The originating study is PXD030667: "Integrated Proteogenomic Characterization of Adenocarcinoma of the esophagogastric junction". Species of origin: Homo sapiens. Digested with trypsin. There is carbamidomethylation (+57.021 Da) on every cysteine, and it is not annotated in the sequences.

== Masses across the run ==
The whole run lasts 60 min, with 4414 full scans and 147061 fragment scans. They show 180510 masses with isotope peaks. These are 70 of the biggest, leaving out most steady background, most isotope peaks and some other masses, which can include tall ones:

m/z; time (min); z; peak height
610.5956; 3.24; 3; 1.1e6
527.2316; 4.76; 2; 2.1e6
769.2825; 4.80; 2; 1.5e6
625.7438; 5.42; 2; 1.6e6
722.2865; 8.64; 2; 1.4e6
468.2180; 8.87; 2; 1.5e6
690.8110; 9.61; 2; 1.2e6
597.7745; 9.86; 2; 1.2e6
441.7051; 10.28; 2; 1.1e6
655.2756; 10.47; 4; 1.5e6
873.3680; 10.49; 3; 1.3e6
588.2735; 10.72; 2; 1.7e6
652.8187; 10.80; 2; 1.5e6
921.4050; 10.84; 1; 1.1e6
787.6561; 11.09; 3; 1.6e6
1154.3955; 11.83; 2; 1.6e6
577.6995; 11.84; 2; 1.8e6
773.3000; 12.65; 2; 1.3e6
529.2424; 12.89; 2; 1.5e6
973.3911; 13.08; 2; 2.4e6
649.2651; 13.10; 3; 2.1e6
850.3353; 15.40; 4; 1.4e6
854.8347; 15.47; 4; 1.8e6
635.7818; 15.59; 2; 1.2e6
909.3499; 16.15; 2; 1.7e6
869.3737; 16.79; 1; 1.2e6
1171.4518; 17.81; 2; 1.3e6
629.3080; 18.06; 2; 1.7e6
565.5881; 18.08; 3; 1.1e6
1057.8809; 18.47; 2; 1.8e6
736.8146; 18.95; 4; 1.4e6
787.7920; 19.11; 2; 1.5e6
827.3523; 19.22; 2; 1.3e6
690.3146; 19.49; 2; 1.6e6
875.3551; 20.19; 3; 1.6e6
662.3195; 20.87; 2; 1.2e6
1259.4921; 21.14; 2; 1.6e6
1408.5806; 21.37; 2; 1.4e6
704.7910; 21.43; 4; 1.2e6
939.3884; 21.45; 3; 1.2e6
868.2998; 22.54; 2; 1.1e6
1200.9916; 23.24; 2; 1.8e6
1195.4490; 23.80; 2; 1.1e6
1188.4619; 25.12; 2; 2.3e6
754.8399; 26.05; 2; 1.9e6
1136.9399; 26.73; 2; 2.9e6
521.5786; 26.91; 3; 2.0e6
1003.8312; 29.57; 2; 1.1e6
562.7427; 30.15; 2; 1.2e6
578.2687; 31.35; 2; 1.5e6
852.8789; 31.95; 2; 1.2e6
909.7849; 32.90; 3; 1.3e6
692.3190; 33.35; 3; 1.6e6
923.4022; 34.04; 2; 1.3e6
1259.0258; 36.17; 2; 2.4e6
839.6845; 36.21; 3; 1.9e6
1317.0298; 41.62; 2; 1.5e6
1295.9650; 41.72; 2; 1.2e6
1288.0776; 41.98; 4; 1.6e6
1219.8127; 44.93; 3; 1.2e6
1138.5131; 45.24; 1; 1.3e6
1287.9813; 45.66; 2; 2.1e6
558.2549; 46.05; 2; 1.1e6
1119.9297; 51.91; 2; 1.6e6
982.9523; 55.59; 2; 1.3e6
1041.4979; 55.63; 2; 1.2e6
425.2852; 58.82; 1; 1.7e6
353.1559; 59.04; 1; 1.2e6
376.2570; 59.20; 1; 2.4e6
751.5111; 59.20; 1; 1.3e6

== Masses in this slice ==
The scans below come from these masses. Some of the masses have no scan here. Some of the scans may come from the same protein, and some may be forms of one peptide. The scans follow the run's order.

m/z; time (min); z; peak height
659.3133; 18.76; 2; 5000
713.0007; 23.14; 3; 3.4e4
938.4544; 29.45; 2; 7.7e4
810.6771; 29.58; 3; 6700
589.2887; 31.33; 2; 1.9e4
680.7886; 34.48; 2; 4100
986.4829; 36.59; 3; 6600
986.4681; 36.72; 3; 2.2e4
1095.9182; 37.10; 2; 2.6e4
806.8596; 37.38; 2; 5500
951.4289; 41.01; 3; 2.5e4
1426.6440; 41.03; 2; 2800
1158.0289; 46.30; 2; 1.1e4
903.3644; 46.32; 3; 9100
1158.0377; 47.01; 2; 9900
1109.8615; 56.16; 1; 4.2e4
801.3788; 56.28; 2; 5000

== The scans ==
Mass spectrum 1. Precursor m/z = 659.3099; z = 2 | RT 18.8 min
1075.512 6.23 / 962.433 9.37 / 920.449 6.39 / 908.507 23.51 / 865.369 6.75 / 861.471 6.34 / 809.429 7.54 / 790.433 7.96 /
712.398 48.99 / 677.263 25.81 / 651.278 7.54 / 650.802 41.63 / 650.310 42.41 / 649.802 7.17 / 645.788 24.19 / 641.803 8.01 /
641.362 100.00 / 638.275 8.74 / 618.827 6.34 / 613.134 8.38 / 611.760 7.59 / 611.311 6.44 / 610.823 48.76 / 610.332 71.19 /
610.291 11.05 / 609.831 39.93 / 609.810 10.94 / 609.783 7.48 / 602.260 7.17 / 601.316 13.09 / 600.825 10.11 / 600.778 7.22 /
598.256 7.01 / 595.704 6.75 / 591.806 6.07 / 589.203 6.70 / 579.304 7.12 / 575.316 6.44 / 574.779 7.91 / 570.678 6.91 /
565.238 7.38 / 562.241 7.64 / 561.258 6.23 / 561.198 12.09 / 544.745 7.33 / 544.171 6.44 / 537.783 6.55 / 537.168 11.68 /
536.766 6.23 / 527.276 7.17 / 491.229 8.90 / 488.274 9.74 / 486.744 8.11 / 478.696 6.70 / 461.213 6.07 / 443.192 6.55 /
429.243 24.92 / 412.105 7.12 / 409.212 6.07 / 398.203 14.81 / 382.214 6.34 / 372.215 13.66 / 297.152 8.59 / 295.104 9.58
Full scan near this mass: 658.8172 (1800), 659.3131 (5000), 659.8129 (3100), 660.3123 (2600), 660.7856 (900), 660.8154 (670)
Potential peptides:
1. QNS[+79.9663]PVAPTAQPK: 0.90
Fragment assignments:
297.152 int(AQP)
398.203 int(PTAQ)
527.276 y5-NH3
589.203 b5-NH3
610.332 prec-H3PO4²⁺
641.362 y6
650.310 prec-H2O²⁺
650.802 prec-NH3²⁺
677.263 b6
712.398 y7
908.507 y9
1075.512 y10

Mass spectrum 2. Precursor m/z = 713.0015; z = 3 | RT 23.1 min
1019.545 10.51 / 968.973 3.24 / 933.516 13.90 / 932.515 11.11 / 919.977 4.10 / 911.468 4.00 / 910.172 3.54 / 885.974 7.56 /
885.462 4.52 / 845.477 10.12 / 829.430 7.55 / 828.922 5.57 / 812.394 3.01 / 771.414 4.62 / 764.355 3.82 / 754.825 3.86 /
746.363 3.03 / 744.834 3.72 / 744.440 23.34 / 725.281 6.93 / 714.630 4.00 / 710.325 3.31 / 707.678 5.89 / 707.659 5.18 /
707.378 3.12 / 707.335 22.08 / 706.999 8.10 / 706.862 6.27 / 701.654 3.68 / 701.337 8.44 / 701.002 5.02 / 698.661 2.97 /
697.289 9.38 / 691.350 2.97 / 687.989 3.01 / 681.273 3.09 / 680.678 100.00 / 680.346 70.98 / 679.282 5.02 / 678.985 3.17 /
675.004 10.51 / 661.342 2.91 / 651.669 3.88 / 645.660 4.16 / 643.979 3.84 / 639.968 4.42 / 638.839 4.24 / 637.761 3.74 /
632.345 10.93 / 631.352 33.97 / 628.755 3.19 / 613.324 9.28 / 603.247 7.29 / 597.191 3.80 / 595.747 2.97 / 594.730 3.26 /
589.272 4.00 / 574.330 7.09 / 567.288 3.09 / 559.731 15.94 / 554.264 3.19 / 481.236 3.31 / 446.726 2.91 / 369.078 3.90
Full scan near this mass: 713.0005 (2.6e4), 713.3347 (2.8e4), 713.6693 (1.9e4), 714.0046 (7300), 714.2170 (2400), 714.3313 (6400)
Potential peptides:
1. S[+79.9663]NSLDKHQQSSTLGNSVVR: 0.75
2. SNS[+79.9663]LDKHQQSSTLGNSVVR: 0.20
Fragment assignments, assuming the first:
369.078 b3
554.264 b10-H3PO4²⁺
559.731 b9²⁺
574.330 y5
594.730 b10-NH3²⁺
597.191 b5
603.247 b10²⁺
631.352 y6
637.761 b11-H2O²⁺
680.346 prec-H3PO4³⁺
680.678 prec-H3PO4³⁺ iso1
697.289 b12²⁺
706.862 y13²⁺
706.999 prec-H2O³⁺
707.335 prec-NH3³⁺
725.281 b6
744.440 y7
744.834 b13-H2O²⁺
764.355 b7-H3PO4
845.477 y8
919.977 y17-NH3²⁺
932.515 y9
1019.545 y10

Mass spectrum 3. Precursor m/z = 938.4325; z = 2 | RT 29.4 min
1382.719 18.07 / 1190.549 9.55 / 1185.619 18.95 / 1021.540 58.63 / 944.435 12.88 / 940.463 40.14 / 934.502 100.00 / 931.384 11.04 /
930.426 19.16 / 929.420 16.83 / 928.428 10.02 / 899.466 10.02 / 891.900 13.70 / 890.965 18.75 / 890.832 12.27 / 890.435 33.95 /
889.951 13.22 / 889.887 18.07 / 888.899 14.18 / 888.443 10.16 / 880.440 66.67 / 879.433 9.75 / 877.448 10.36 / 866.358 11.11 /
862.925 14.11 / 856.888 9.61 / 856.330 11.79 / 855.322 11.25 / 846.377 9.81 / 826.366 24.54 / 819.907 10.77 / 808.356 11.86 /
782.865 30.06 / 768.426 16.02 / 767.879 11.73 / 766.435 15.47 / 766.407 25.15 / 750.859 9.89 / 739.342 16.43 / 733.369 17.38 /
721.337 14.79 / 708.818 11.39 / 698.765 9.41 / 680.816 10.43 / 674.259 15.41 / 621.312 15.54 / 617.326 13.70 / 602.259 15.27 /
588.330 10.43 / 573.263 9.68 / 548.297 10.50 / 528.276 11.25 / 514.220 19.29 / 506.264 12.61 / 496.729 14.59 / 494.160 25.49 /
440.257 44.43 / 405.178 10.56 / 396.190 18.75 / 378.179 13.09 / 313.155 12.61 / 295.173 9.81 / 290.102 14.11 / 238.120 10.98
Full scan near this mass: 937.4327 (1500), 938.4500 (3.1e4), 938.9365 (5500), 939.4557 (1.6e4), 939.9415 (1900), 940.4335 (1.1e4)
Potential peptides:
1. GPAST[+79.9663]PTYSPAPTQPAPR: 0.85
2. another sequence or form: 0.15
Fragment assignments:
313.155 b4
396.190 b5-H3PO4
440.257 y4
494.160 b5
674.259 b7-H2O
733.369 y14-H3PO4²⁺
766.407 y7
855.322 b8
856.330 b8 iso1
929.420 prec-H2O²⁺
934.502 y9
1021.540 y10
1382.719 y13

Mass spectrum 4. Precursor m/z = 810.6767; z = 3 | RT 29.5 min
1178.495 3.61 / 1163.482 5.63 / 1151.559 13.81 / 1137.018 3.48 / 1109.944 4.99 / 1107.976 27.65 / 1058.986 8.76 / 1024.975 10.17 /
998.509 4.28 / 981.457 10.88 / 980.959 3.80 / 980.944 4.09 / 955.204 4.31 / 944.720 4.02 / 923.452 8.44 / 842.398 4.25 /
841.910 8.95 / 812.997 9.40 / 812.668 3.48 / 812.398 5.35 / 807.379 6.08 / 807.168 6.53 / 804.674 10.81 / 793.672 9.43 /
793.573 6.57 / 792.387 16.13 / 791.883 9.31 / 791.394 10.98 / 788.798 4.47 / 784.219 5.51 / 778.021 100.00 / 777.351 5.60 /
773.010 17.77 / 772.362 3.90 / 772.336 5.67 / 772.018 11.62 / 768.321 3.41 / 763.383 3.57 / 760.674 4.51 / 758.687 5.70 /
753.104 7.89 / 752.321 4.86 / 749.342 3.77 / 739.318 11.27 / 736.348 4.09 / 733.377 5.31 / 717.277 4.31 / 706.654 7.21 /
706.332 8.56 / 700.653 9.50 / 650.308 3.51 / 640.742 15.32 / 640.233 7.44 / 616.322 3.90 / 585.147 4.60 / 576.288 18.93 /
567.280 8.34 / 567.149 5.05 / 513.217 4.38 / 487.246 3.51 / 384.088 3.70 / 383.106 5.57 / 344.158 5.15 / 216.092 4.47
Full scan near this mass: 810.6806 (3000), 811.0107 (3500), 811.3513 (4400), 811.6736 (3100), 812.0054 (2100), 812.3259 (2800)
Potential peptides:
1. SQS[+79.9663]SDYTGHVHPGTYTNTLER: 0.50
2. SQSS[+79.9663]DYTGHVHPGTYTNTLER: 0.35
Fragment assignments, assuming the first:
567.149 b5-H2O
567.280 y10-H2O²⁺
576.288 y10²⁺
585.147 b5
640.233 b11²⁺
717.277 b13²⁺
733.377 y6
778.021 prec-H3PO4³⁺
791.394 y14²⁺
804.674 prec-H2O³⁺
841.910 y15²⁺
923.452 y16²⁺
980.959 y17²⁺
1058.986 y19-H3PO4²⁺
1107.976 y19²⁺
1151.559 y10
1163.482 y20-NH3²⁺

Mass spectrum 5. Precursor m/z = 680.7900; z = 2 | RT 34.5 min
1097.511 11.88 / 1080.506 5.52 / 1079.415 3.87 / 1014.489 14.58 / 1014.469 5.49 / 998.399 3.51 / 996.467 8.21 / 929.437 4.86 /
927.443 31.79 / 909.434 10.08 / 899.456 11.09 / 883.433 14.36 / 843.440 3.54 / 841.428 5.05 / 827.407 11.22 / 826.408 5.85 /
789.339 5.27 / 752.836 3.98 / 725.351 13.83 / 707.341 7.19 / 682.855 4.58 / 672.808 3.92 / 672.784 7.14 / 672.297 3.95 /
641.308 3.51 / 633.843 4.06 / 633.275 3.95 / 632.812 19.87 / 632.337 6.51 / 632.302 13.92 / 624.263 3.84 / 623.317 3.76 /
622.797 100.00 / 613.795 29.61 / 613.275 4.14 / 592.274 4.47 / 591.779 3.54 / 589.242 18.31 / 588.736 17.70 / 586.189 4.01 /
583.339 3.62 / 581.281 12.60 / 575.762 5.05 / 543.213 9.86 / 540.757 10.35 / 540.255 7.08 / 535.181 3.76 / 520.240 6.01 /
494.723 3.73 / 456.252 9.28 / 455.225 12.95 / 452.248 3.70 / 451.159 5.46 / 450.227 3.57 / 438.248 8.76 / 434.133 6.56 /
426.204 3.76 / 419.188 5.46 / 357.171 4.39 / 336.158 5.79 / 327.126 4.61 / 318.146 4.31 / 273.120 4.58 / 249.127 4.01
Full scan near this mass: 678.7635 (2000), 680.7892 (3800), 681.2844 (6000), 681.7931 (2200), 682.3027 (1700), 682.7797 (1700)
Potential peptides:
1. EGLRPGDTTST[+79.9663]F: 0.90
2. EGLRPGDTTS[+79.9663]TF: 0.05
Fragment assignments, assuming the first:
249.127 y2-H3PO4
336.158 y3-H3PO4
434.133 y3
438.248 b4-H2O
455.225 b9-H2O²⁺
456.252 b4
535.181 y4
589.242 b11-H2O²⁺
707.341 b7-H2O
725.351 b7
826.408 b8
899.456 a9
909.434 b9-H2O
927.443 b9
996.467 b10-H2O
1014.489 b10
1097.511 b11-H3PO4

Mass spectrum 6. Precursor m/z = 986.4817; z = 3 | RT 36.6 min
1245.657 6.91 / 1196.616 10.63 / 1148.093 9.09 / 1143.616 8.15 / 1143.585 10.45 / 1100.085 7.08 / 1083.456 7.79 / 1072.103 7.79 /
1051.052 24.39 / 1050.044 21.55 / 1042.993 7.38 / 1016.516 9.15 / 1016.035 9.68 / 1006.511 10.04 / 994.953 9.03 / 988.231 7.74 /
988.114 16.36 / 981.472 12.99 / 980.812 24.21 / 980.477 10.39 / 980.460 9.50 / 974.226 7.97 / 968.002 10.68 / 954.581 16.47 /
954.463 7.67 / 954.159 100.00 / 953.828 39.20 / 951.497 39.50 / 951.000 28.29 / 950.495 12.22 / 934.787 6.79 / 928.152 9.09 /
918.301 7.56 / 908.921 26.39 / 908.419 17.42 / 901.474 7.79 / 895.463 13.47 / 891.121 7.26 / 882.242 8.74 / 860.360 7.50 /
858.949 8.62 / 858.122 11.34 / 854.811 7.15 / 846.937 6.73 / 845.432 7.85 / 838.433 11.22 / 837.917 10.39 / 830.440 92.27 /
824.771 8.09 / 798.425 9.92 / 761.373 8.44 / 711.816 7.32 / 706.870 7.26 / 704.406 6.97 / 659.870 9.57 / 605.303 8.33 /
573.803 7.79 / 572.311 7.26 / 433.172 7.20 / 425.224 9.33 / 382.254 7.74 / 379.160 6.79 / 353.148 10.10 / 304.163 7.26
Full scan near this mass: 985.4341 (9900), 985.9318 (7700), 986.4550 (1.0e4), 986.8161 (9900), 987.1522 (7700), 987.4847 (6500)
Potential peptides:
1. ASET[+79.9663]PPPVAQPKPEAPHPGLETTLQER: 0.70
2. AS[+79.9663]ETPPPVAQPKPEAPHPGLETTLQER: 0.20
Fragment assignments, assuming the first:
304.163 y2
572.311 y10²⁺
761.373 b8-H3PO4
837.917 y15²⁺
858.949 b17-H3PO4²⁺
950.495 y17²⁺
953.828 prec-H3PO4³⁺
954.159 prec-H3PO4³⁺ iso1
980.477 prec-H2O³⁺
980.812 prec-NH3³⁺
1050.044 y19²⁺
1143.585 y10
1148.093 y21²⁺
1196.616 y22²⁺

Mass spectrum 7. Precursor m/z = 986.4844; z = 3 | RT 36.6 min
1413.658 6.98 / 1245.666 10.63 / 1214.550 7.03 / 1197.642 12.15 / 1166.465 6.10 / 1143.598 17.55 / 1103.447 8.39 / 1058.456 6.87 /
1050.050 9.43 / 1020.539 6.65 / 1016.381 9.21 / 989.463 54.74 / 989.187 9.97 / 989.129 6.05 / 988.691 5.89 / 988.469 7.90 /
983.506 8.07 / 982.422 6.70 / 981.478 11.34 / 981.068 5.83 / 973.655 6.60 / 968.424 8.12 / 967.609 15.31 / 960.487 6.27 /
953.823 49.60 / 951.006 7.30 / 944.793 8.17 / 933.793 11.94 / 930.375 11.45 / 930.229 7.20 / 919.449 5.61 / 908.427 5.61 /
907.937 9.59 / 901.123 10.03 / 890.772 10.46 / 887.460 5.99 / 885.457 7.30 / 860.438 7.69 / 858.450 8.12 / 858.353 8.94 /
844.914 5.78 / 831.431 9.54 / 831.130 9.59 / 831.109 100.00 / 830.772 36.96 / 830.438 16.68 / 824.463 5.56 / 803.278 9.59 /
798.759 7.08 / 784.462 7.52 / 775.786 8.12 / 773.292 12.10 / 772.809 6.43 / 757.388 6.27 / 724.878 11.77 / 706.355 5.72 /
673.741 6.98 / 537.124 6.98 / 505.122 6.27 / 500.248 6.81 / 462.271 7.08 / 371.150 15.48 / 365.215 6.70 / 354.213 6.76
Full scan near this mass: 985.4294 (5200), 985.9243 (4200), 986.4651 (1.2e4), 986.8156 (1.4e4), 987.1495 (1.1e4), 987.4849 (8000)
Potential peptides:
1. ASET[+79.9663]PPPVAQPKPEAPHPGLETTLQER: 0.45
2. AS[+79.9663]ETPPPVAQPKPEAPHPGLETTLQER: 0.15
3. another sequence or form: 0.40
Fragment assignments, assuming the first:
724.878 y13²⁺
907.937 b17²⁺
933.793 y25³⁺
953.823 prec-H3PO4³⁺
960.487 b10-H3PO4
1050.050 y19²⁺
1058.456 b10
1143.598 y10

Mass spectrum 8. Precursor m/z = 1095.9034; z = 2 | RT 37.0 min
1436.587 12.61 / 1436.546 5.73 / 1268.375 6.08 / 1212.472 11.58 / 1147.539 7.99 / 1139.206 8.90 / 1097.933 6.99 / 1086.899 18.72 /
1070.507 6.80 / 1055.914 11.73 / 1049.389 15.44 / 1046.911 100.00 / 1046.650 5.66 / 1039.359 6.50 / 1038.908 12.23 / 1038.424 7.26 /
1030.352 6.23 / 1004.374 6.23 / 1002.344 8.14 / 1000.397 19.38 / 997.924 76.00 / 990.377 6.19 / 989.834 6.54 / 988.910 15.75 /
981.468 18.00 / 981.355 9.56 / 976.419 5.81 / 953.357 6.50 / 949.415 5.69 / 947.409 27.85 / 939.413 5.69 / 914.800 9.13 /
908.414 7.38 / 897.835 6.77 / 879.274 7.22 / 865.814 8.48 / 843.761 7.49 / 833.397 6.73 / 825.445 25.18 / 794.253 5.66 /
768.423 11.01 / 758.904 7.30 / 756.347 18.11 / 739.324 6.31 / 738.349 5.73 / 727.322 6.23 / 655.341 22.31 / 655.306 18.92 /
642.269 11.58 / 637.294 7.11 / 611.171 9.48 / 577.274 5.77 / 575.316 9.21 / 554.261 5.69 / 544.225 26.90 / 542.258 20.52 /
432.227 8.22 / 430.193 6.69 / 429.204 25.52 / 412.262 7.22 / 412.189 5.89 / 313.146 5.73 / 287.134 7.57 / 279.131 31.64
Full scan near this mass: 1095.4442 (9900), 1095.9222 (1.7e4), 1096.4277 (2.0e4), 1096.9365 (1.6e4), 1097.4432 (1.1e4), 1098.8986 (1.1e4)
Potential peptides:
1. IGEEDS[+79.9663]T[+79.9663]DDEDGLLEEHK: 0.90
Fragment assignments:
542.258 y4
544.225 b5
655.341 y5
768.423 y6
794.253 b7-H3PO4
825.445 y7
990.377 y17-H3PO4²⁺
1002.344 y16-NH3²⁺
1030.352 y17-H2O²⁺
1039.359 y17²⁺
1046.911 prec-H3PO4²⁺
1086.899 prec-H2O²⁺
1268.375 b11-H3PO4

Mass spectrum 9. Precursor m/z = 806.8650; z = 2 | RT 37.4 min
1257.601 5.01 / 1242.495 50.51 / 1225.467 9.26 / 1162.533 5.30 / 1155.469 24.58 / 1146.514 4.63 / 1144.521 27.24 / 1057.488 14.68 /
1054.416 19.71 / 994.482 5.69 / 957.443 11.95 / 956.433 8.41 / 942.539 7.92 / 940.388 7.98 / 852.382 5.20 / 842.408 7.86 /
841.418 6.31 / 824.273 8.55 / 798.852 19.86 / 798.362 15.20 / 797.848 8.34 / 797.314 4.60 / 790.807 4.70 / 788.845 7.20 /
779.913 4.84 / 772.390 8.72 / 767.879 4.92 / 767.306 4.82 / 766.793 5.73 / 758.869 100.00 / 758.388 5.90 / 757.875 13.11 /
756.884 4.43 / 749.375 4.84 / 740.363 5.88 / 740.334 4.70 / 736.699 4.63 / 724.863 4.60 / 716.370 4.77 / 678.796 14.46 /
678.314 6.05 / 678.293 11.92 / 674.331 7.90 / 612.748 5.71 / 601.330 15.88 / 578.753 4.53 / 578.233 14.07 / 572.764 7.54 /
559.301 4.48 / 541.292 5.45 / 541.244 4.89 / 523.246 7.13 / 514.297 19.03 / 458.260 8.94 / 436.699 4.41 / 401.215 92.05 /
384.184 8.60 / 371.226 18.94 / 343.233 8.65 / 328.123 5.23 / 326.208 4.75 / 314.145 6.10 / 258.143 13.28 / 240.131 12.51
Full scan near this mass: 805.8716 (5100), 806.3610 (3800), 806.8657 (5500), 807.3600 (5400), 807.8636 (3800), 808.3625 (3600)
Potential peptides:
1. GSLISTDS[+79.9663]GNSLPER: 0.99
Fragment assignments:
240.131 b3-H2O
258.143 b3
343.233 a4
371.226 b4
384.184 y3-NH3
401.215 y3
458.260 b5
514.297 y4
541.292 b6-H2O
559.301 b6
572.764 y11-H3PO4²⁺
578.233 y10²⁺
601.330 y5
612.748 y11-H2O²⁺
674.331 b7
678.293 y12²⁺
678.796 y12²⁺ iso1
757.875 prec-H3PO4²⁺
772.390 y7
797.848 prec-H2O²⁺
798.362 prec-NH3²⁺
841.418 y8-H3PO4
956.433 y9-H3PO4
1054.416 y9
1057.488 y10-H3PO4
1144.521 y11-H3PO4
1155.469 y10
1225.467 y11-NH3
1242.495 y11
1257.601 y12-H3PO4

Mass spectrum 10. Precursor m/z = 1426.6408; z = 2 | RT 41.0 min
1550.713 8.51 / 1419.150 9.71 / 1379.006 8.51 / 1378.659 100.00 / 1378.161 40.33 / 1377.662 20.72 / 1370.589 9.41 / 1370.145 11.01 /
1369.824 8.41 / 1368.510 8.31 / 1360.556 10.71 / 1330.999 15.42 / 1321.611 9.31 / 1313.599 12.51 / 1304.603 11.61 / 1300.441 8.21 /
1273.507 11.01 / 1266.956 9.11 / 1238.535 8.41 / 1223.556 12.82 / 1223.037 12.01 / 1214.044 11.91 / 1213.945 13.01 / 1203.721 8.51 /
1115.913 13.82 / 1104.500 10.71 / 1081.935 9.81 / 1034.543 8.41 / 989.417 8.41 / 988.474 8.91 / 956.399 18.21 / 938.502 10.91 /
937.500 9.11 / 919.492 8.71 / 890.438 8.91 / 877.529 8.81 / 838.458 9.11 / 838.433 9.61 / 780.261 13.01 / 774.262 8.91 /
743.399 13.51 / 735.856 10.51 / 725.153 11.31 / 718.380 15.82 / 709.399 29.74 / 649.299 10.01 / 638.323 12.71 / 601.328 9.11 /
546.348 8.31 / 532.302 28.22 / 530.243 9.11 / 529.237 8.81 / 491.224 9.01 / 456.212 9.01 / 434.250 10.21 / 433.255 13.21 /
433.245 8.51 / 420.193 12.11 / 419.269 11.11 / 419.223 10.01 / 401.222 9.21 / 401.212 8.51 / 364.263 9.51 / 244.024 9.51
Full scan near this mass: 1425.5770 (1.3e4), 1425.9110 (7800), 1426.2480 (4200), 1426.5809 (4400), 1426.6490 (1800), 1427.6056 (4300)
Potential peptides:
1. LPVHVYEVDEEVDKDEDAAS[+79.9663]LGSQK: 0.90
Fragment assignments:
401.212 y4-H2O
419.223 y4
433.255 int(PVHV)
529.237 int(HVYE)
532.302 y5
546.348 b5
601.328 y6-H3PO4
709.399 b6
743.399 y8-H3PO4
838.458 b7
919.492 b8-H2O
937.500 b8
956.399 y9
1034.543 b9-H2O
1223.037 y22-H3PO4²⁺
1304.603 b24-H3PO4²⁺
1377.662 prec-H3PO4²⁺
1378.161 prec-H3PO4²⁺ iso1
1378.659 prec-H3PO4²⁺ iso2

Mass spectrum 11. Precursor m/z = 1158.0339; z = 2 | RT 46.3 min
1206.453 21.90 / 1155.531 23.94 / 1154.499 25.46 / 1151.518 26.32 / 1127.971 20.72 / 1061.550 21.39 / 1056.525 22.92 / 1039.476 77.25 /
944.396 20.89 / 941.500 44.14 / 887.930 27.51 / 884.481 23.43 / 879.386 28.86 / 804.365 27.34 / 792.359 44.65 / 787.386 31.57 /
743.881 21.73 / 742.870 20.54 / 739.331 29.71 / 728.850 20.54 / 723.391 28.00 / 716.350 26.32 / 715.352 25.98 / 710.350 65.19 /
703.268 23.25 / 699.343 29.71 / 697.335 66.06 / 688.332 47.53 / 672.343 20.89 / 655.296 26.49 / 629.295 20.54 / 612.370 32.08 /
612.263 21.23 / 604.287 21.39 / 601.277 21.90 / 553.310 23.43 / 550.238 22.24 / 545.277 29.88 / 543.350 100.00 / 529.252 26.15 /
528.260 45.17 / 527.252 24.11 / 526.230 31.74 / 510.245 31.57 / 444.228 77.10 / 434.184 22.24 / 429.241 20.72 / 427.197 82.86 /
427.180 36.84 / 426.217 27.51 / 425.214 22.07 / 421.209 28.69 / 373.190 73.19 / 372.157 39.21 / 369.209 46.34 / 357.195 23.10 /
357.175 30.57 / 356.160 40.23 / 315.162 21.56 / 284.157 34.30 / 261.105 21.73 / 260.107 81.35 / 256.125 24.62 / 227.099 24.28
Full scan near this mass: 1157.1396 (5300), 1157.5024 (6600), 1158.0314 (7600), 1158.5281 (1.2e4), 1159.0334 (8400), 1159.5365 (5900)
Potential peptides:
1. QMLATTSPALM[+15.9949]N[+0.9840]GSGQS[+79.9663]PSVLK: 0.90
Fragment assignments:
260.107 b2
356.160 b3-NH3
357.175 int(TSPA)
373.190 b3
426.217 b4-H2O
427.197 b4-NH3
444.228 b4
543.350 y5
545.277 b5
612.370 y6-H3PO4
629.295 b6-NH3
710.350 y6
715.352 b7-H2O
742.870 y15-H3PO4²⁺
884.481 y9-H3PO4
941.500 y10-H3PO4
1039.476 y10
1056.525 y11-H3PO4
1154.499 y11

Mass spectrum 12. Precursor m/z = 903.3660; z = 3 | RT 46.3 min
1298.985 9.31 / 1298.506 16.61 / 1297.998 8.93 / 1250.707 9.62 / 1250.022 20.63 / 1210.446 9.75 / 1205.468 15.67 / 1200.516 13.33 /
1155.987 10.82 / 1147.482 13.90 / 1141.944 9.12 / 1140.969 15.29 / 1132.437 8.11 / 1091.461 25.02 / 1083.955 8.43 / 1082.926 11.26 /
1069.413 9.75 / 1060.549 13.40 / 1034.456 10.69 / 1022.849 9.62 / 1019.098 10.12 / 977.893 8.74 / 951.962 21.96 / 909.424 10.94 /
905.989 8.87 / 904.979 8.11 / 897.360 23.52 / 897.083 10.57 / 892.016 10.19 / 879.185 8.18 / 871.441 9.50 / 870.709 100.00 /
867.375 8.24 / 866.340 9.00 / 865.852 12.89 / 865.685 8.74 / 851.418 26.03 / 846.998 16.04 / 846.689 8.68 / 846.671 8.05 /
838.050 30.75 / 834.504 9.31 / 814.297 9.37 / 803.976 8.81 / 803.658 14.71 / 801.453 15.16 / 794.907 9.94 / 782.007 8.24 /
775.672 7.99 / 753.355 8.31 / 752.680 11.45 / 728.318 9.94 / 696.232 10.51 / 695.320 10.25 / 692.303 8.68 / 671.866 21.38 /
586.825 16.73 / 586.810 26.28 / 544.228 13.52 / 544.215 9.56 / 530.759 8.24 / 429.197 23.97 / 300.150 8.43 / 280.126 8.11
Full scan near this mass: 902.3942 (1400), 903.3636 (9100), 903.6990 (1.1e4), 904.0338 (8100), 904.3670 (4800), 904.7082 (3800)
Potential peptides:
1. IGEEDS[+79.9663]T[+79.9663]DDEDGLLEEHKEFLK: 0.90
Fragment assignments:
300.150 b3
429.197 b4
544.228 b5
586.825 y9²⁺
671.866 y11²⁺
801.453 y6
851.418 y14²⁺
870.709 prec-H3PO4³⁺
897.360 prec-H2O³⁺
1022.849 b17²⁺
1082.926 y17²⁺
1091.461 y18-H3PO4²⁺
1155.987 y19-H3PO4²⁺
1297.998 y21²⁺
1298.506 y21²⁺ iso1

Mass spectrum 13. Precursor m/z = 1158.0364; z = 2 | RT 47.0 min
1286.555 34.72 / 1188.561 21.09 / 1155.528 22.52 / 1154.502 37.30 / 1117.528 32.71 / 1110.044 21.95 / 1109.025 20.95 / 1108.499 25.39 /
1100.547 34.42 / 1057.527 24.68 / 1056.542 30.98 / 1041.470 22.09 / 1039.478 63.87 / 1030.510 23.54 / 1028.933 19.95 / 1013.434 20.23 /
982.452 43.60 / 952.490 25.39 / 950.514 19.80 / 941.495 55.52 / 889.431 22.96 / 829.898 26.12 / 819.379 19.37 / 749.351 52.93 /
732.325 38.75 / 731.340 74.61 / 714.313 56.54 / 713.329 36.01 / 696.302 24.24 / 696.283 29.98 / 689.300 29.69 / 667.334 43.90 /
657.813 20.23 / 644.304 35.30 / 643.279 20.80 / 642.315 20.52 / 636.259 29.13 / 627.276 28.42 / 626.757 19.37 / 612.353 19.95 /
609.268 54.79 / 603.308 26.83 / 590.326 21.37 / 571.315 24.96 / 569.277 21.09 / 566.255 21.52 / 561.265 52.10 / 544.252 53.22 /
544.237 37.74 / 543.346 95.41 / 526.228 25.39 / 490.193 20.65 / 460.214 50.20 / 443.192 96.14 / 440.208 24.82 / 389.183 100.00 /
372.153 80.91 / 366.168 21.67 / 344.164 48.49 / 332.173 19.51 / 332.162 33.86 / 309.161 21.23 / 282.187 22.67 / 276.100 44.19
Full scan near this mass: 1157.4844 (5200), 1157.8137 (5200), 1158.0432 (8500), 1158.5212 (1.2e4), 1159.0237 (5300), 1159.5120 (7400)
Same precursor as scan 11. A modification may sit on another residue here, which would move the fragments between the two sites. The peaks in common include scan 11's y5, y10 and y11.
Potential peptides:
1. QM[+15.9949]LATTSPALMN[+0.9840]GSGQS[+79.9663]PSVLK: 0.90
Fragment assignments:
276.100 b2
332.162 int(M[+15.9949]LA)
372.153 b3-NH3
389.183 b3
443.192 b4-NH3
460.214 b4
543.346 y5
544.237 b5-NH3
561.265 b5
643.279 y12²⁺
644.304 b6-H2O
731.340 b7-H2O
732.325 b7-NH3
749.351 b7
941.495 y10-H3PO4
982.452 y9
1030.510 b10
1039.478 y10
1154.502 y11

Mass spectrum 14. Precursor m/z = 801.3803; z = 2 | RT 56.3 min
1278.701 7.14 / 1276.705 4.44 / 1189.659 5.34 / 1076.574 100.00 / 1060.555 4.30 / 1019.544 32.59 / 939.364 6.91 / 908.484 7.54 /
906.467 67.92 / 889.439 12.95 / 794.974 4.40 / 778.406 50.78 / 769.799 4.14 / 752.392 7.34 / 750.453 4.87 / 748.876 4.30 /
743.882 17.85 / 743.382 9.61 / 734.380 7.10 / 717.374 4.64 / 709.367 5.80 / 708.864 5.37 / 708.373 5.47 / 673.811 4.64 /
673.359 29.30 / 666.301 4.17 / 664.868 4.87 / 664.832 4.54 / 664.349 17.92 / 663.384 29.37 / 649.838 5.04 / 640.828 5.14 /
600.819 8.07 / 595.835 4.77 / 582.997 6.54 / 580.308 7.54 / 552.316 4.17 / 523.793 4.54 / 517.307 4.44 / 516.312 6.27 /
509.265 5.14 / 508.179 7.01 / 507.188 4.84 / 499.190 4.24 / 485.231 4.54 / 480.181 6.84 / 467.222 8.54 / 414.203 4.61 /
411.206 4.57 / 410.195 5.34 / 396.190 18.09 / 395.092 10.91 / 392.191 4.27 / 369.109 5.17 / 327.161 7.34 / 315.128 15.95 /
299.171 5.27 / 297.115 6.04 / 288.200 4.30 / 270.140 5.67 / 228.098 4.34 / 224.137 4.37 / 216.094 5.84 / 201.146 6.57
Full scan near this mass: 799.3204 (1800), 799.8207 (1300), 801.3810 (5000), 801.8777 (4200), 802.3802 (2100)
Potential peptides:
1. ASS[+79.9663]SLGLQDFDLLR: 0.70
2. AS[+79.9663]SSLGLQDFDLLR: 0.15
3. ASSS[+79.9663]LGLQDFDLLR: 0.15
Fragment assignments, assuming the first:
228.098 b3-H3PO4
288.200 y2
299.171 int(GLQ)
315.128 b4-H3PO4
395.092 b4-H2O
485.231 b6-H3PO4
508.179 b5-H2O
516.312 y4
663.384 y5
673.359 y12-H3PO4²⁺
752.392 prec-H3PO4²⁺
778.406 y6
889.439 y7-NH3
906.467 y7
939.364 b9
1019.544 y8
1076.574 y9
1189.659 y10
1276.705 y11

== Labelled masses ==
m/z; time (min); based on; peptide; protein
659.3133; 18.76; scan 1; QNS[+79.9663]PVAPTAQPK; CC2D1A
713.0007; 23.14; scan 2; S[+79.9663]NSLDKHQQSSTLGNSVVR (site uncertain); DOCK9
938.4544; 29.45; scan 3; GPAST[+79.9663]PTYSPAPTQPAPR; CC2D1A
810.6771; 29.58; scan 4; SQS[+79.9663]SDYTGHVHPGTYTNTLER (site uncertain); SLF2
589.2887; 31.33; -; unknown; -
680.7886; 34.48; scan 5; EGLRPGDTTST[+79.9663]F (site uncertain); PRKCI
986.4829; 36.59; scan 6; ASET[+79.9663]PPPVAQPKPEAPHPGLETTLQER (site uncertain); CC2D1A
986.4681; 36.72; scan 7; ASET[+79.9663]PPPVAQPKPEAPHPGLETTLQER (only a guess); CC2D1A, if the peptide is right
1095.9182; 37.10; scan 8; IGEEDS[+79.9663]T[+79.9663]DDEDGLLEEHK; SLF2
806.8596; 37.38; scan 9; GSLISTDS[+79.9663]GNSLPER; DOCK9
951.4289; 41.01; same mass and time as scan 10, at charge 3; LPVHVYEVDEEVDKDEDAAS[+79.9663]LGSQK; DOCK9
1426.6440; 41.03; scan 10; LPVHVYEVDEEVDKDEDAAS[+79.9663]LGSQK; DOCK9
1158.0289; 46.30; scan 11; QMLATTSPALM[+15.9949]N[+0.9840]GSGQS[+79.9663]PSVLK; DOCK9
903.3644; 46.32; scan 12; IGEEDS[+79.9663]T[+79.9663]DDEDGLLEEHKEFLK; SLF2
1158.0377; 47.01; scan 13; QM[+15.9949]LATTSPALMN[+0.9840]GSGQS[+79.9663]PSVLK; DOCK9
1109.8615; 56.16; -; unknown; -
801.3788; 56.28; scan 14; ASS[+79.9663]SLGLQDFDLLR (site uncertain); PRKCI

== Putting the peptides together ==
- Scans 1, 3 and 6: 3 peptides of Coiled-coil and C2 domain-containing protein 1A (CC2D1A, Q6P1N0). These scans cover residues 117-143, 200-217 and 453-464 of its 951 residues. Scan 7 may belong here too.
- Scans 2, 9, 10, 11 and 13: 4 peptides of Dedicator of cytokinesis protein 9 (DOCK9, Q9BZ29). These scans cover residues 148-172, 427-448, 1254-1268 and 1273-1291 of its 2069 residues.
- Scans 4, 8 and 12: 3 peptides of SMC5-SMC6 complex localization factor protein 2 (SLF2, Q8IX21). These scans cover residues 651-671 and 705-726 of its 1173 residues.
- Scans 5 and 14: 2 peptides of Protein kinase C iota type (PRKCI, P41743). These scans cover residues 245-258 and 402-413 of its 596 residues.